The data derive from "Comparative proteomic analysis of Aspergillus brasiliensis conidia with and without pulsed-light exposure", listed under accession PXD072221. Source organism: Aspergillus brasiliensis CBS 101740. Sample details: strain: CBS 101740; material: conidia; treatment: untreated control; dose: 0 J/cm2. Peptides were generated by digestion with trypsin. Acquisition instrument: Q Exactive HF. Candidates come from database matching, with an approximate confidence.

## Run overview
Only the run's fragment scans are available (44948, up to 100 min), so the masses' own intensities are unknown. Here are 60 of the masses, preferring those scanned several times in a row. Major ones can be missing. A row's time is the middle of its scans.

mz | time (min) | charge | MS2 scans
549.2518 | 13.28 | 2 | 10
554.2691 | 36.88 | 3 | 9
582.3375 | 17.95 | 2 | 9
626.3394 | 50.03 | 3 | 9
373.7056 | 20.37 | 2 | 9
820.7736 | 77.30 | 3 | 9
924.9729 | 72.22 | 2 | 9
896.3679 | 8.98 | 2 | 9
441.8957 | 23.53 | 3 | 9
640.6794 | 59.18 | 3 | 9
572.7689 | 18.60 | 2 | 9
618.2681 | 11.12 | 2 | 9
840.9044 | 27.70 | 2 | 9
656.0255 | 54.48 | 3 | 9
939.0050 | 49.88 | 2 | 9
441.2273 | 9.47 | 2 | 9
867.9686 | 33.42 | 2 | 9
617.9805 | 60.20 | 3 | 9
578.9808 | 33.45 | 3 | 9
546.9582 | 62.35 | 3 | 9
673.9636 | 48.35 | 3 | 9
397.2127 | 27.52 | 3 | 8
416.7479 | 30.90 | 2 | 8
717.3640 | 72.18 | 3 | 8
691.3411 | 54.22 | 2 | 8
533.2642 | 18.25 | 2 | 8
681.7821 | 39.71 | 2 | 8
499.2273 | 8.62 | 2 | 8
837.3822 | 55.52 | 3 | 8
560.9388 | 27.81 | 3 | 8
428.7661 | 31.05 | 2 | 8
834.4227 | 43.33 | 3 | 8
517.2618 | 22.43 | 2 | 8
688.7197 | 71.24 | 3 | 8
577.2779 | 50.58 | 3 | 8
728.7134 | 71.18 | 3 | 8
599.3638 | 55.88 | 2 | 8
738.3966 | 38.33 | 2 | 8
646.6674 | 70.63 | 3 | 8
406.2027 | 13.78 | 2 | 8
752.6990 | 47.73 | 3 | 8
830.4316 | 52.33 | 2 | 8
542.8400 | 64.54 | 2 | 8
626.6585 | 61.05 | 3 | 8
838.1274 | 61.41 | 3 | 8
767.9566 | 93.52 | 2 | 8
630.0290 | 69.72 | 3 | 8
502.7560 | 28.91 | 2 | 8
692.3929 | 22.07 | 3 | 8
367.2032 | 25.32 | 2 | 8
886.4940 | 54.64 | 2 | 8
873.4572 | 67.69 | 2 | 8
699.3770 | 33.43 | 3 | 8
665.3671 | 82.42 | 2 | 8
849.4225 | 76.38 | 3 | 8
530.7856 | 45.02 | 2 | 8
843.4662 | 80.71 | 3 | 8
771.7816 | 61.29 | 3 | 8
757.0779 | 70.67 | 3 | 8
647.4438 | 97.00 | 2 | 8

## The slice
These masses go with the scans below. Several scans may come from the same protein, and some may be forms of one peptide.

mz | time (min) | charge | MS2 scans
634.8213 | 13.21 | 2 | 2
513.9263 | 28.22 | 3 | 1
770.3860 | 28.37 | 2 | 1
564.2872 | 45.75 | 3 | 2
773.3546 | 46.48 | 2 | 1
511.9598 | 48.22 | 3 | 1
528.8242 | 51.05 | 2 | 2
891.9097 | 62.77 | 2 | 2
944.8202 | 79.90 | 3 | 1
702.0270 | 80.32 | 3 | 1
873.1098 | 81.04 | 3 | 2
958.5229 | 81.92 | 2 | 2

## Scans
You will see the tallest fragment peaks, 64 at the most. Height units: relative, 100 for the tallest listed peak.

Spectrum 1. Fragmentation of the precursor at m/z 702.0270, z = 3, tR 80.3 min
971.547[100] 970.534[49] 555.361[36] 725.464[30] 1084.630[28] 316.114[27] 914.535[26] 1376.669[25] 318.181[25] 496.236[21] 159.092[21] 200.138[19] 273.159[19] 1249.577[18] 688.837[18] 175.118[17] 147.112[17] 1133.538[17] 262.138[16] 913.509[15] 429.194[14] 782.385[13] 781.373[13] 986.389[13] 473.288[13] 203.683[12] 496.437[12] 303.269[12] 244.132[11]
Annotated peaks:
147.11	y1+
200.14	b2+
244.13	y2-H2O+
262.14	y2+
316.11	int. DAE
429.19	int. DAEL
496.24	y4+
688.84	y11++
1133.54	y9+
1376.67	y11+
Peptide matches:
1) AKDAELVKDYLDFVFSDK via the M+1 peak - 0.90
Protein: Aminopeptidase (ASPBRDRAFT_45582, A0A1L9UCC8)

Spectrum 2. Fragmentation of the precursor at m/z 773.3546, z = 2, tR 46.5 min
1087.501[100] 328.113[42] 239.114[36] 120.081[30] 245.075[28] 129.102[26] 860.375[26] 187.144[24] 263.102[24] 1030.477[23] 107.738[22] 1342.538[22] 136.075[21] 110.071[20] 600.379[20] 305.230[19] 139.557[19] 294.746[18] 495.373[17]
Annotated peaks:
129.10	y1-H2O+
136.08	Y immonium
245.08	b2+
328.11	b3-H2O+
860.38	y7+
1030.48	y9+
1087.50	y10+
Peptide matches:
1) EDTIGGLGQDSYYK - 0.90
Protein: Aminopeptidase (ASPBRDRAFT_45582, A0A1L9UCC8)

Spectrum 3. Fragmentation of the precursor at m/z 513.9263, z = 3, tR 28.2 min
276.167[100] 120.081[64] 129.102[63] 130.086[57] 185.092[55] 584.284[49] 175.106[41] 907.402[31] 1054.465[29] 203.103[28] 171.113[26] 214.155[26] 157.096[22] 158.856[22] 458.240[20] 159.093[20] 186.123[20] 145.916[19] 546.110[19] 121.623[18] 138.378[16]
Annotated peaks:
120.08	F immonium
171.11	int. AV
175.11	a2+
185.09	b2-H2O+
186.12	int. GK
203.10	b2+
276.17	y2+
584.28	y10++
907.40	y8+
1054.47	y9+
Peptide matches:
1) TTAVLFDEGKSDTR - 0.90
Protein: Aminopeptidase (ASPBRDRAFT_45582, A0A1L9UCC8)

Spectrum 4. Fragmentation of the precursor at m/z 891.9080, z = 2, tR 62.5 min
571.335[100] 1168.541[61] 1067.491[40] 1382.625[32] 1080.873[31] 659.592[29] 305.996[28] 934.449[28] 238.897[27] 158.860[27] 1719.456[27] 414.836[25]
Annotated peaks:
571.34	y4+
1067.49	y8+
1168.54	y9+
1382.63	y11+
Peptide matches:
1) ASNQDVTSFM[Oxidation]DPWIR - 0.90
Protein: Aminopeptidase (ASPBRDRAFT_45582, A0A1L9UCC8)

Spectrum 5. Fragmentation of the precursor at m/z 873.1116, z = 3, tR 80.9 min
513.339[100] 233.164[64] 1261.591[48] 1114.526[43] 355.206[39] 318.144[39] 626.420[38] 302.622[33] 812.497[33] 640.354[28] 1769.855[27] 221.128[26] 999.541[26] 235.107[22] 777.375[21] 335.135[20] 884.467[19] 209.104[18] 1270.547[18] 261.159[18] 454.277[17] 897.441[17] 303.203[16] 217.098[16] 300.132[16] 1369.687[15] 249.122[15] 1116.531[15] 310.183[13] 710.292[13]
Annotated peaks:
233.16	a2+
261.16	b2+
303.20	y3+
513.34	y5+
626.42	y6+
812.50	y7+
1769.86	y15+
Peptide matches:
1) FLSTGDVKPEEDETAWWIPLGVK - 0.90
Protein: Aminopeptidase (ASPBRDRAFT_45582, A0A1L9UCC8)

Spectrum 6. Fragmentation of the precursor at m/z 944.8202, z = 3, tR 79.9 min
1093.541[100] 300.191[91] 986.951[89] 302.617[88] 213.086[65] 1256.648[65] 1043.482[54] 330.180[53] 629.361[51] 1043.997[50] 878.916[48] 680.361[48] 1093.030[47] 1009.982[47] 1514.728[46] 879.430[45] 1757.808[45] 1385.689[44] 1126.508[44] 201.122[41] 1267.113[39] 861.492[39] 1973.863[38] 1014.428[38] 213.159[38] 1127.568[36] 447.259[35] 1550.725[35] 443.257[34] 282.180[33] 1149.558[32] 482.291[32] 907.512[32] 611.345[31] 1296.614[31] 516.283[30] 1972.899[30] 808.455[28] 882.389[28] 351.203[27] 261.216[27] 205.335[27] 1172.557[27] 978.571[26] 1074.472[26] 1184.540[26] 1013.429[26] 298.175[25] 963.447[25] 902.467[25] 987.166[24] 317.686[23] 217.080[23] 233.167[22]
Annotated peaks:
282.18	b3-H2O+
300.19	b3+
447.26	b4+
516.28	b5-H2O+
629.36	b6-H2O+
680.36	y5+
808.46	y6+
878.92	y15++
907.51	y7+
978.57	y8+
986.95	y17++
1043.48	y18++
1093.03	y19++
1149.56	y20++
1256.65	y10+
1385.69	y11+
1514.73	y12+
1972.90	y17+
Peptide matches:
1) SVIFSIVISEGGQEEYDAVKQEYLK via the M+1 peak - 0.98
Protein: Aminopeptidase (ASPBRDRAFT_45582, A0A1L9UCC8)

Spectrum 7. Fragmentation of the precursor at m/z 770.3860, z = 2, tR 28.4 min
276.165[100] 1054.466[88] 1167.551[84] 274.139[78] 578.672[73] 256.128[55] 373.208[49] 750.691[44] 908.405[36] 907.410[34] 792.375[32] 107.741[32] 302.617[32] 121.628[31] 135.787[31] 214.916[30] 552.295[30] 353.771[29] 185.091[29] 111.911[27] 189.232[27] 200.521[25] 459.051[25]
The same neutral mass as scan 3, in a different charge state and at about the same time. Recurring here: scan 3's y2+, y8+ and y9+.
Annotated peaks:
185.09	b2-H2O+
256.13	b3-H2O+
274.14	b3+
276.17	y2+
373.21	b4+
792.38	y7+
907.41	y8+
908.41	y8+ iso1
1054.47	y9+
1167.55	y10+
Peptide matches:
1) TTAVLFDEGKSDTR - 0.90
Protein: Aminopeptidase (ASPBRDRAFT_45582, A0A1L9UCC8)

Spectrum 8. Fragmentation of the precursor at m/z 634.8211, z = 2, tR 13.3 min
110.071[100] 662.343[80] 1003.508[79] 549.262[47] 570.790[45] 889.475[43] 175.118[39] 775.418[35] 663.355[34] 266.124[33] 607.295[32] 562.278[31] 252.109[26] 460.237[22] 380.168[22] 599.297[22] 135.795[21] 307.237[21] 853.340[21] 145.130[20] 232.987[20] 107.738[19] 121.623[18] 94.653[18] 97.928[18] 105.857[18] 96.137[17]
Annotated peaks:
110.07	H immonium
175.12	y1+
252.11	int. HN
266.12	b3+
380.17	b4+
549.26	y5+
562.28	y10-NH3++
570.79	y10++
599.30	y11++
607.30	b6+
662.34	y6+
775.42	y7+
889.48	y8+
1003.51	y9+
Peptide matches:
1) AGHNNIISEASR - 0.99
Protein: Aminopeptidase (ASPBRDRAFT_45582, A0A1L9UCC8)

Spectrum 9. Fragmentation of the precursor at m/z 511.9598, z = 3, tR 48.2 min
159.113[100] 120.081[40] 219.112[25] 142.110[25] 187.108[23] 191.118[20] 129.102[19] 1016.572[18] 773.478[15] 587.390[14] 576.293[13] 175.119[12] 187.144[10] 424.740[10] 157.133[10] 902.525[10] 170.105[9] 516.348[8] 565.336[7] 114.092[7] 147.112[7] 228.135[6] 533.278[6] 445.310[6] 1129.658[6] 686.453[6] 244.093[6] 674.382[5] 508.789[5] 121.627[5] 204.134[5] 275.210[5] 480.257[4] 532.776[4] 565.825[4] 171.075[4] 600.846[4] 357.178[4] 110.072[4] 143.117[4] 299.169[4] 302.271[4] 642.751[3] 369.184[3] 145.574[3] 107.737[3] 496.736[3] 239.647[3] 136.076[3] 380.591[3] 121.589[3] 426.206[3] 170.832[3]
Annotated peaks:
120.08	F immonium
129.10	y1-H2O+
147.11	y1+
159.11	a2+
187.11	b2+
191.12	int. FA-CO
219.11	int. FA
228.14	int. LN
244.09	int. NE
275.21	y2+
299.17	int. ALN
357.18	int. LNE
445.31	y4+
508.79	y10++
516.35	y5+
565.34	y11++
587.39	y6+
600.85	y12++
674.38	y13++
686.45	y7+
773.48	y8+
902.53	y9+
1016.57	y10+
1129.66	y11+
Peptide matches:
1) SVFALNESVAAGLKK - 0.99
Protein: Aminopeptidase (ASPBRDRAFT_45582, A0A1L9UCC8)

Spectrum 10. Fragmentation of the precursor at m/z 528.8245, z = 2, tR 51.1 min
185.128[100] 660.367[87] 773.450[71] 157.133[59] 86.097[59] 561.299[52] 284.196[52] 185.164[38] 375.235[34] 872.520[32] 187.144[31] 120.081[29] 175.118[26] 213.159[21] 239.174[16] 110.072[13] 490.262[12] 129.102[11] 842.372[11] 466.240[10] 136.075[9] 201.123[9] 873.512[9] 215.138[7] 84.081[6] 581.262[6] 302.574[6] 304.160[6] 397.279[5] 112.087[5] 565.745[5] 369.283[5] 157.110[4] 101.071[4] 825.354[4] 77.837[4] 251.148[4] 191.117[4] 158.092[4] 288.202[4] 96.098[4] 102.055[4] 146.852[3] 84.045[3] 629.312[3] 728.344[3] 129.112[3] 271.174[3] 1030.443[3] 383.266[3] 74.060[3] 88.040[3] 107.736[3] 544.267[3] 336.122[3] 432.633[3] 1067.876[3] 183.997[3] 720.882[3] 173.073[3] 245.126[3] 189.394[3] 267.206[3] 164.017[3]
Annotated peaks:
86.10	L/I immonium
88.04	D immonium
112.09	R-NH3 immonium
129.11	R immonium
157.13	a2+
158.09	y1-NH3+
175.12	y1+
185.13	b2+
185.16	int. LV-CO
201.12	int. SI
213.16	int. LV
271.17	y2-NH3+
284.20	b3+
288.20	y2+
369.28	a4+
375.24	y3+
383.27	int. VIVA
397.28	b4+
490.26	y4+
544.27	y5-NH3+
561.30	y5+
660.37	y6+
773.45	y7+
872.52	y8+
Peptide matches:
1) ALVIVADSIR - 0.99
Protein: Aminopeptidase (ASPBRDRAFT_45582, A0A1L9UCC8)

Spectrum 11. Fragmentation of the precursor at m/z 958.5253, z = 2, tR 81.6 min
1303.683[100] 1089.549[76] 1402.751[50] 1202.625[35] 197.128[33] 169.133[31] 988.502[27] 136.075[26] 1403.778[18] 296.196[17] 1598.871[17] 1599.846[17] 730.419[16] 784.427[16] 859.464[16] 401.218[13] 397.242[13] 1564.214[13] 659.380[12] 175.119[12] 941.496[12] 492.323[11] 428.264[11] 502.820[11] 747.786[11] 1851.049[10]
Annotated peaks:
169.13	int. PV-CO
175.12	y1+
197.13	int. PV
296.20	int. PVV
397.24	int. PVVT
401.22	int. GFPV
659.38	y6+
730.42	y7+
859.46	y8+
988.50	y9+
1089.55	y10+
1202.63	y11+
1303.68	y12+
1402.75	y13+
1598.87	y15+
Peptide matches:
1) IGFPVVTITEEAGQLSVR - 0.99
Protein: Aminopeptidase (ASPBRDRAFT_45582, A0A1L9UCC8)

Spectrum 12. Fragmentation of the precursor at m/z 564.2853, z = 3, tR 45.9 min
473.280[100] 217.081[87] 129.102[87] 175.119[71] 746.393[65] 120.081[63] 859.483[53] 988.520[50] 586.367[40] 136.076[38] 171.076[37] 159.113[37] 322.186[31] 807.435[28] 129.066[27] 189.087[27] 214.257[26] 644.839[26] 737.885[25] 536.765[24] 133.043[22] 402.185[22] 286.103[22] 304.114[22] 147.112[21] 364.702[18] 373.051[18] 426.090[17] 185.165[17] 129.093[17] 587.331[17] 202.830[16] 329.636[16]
Annotated peaks:
129.07	int. GA
133.04	C(cam) immonium
175.12	y1+
189.09	a2+
217.08	b2+
286.10	b3-H2O+
304.11	b3+
473.28	y5+
586.37	y6+
587.33	y11++
644.84	y12++
737.89	y14++
746.39	y7+
859.48	y8+
988.52	y9+
Peptide matches:
1) TDSVDGKEIC[Carbamidomethyl]LGALGR - 0.99
Protein: Aminopeptidase (ASPBRDRAFT_45582, A0A1L9UCC8)

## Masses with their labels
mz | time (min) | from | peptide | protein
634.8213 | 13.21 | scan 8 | AGHNNIISEASR | Aminopeptidase (A0A1L9UCC8)
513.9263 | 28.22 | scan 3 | TTAVLFDEGKSDTR | Aminopeptidase (A0A1L9UCC8)
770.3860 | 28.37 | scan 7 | TTAVLFDEGKSDTR | Aminopeptidase (A0A1L9UCC8)
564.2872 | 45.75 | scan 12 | TDSVDGKEIC[Carbamidomethyl]LGALGR | Aminopeptidase (A0A1L9UCC8)
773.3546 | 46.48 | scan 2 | EDTIGGLGQDSYYK | Aminopeptidase (A0A1L9UCC8)
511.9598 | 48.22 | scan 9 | SVFALNESVAAGLKK | Aminopeptidase (A0A1L9UCC8)
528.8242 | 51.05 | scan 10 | ALVIVADSIR | Aminopeptidase (A0A1L9UCC8)
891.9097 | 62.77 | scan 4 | ASNQDVTSFM[Oxidation]DPWIR | Aminopeptidase (A0A1L9UCC8)
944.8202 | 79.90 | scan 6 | SVIFSIVISEGGQEEYDAVKQEYLK via the M+1 peak | Aminopeptidase (A0A1L9UCC8)
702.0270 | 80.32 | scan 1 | AKDAELVKDYLDFVFSDK via the M+1 peak | Aminopeptidase (A0A1L9UCC8)
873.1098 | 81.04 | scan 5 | FLSTGDVKPEEDETAWWIPLGVK | Aminopeptidase (A0A1L9UCC8)
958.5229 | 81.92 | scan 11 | IGFPVVTITEEAGQLSVR | Aminopeptidase (A0A1L9UCC8)

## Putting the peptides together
- Scans 1, 2, 3, 4, 5, 6, 7, 8, 9, 10, 11 and 12: 11 peptides of Aminopeptidase (ASPBRDRAFT_45582, A0A1L9UCC8). These scans cover residues 394-407, 551-565, 567-584, 588-610, 627-640, 722-736, 775-786, 806-864 and 944-953 of its 976 residues.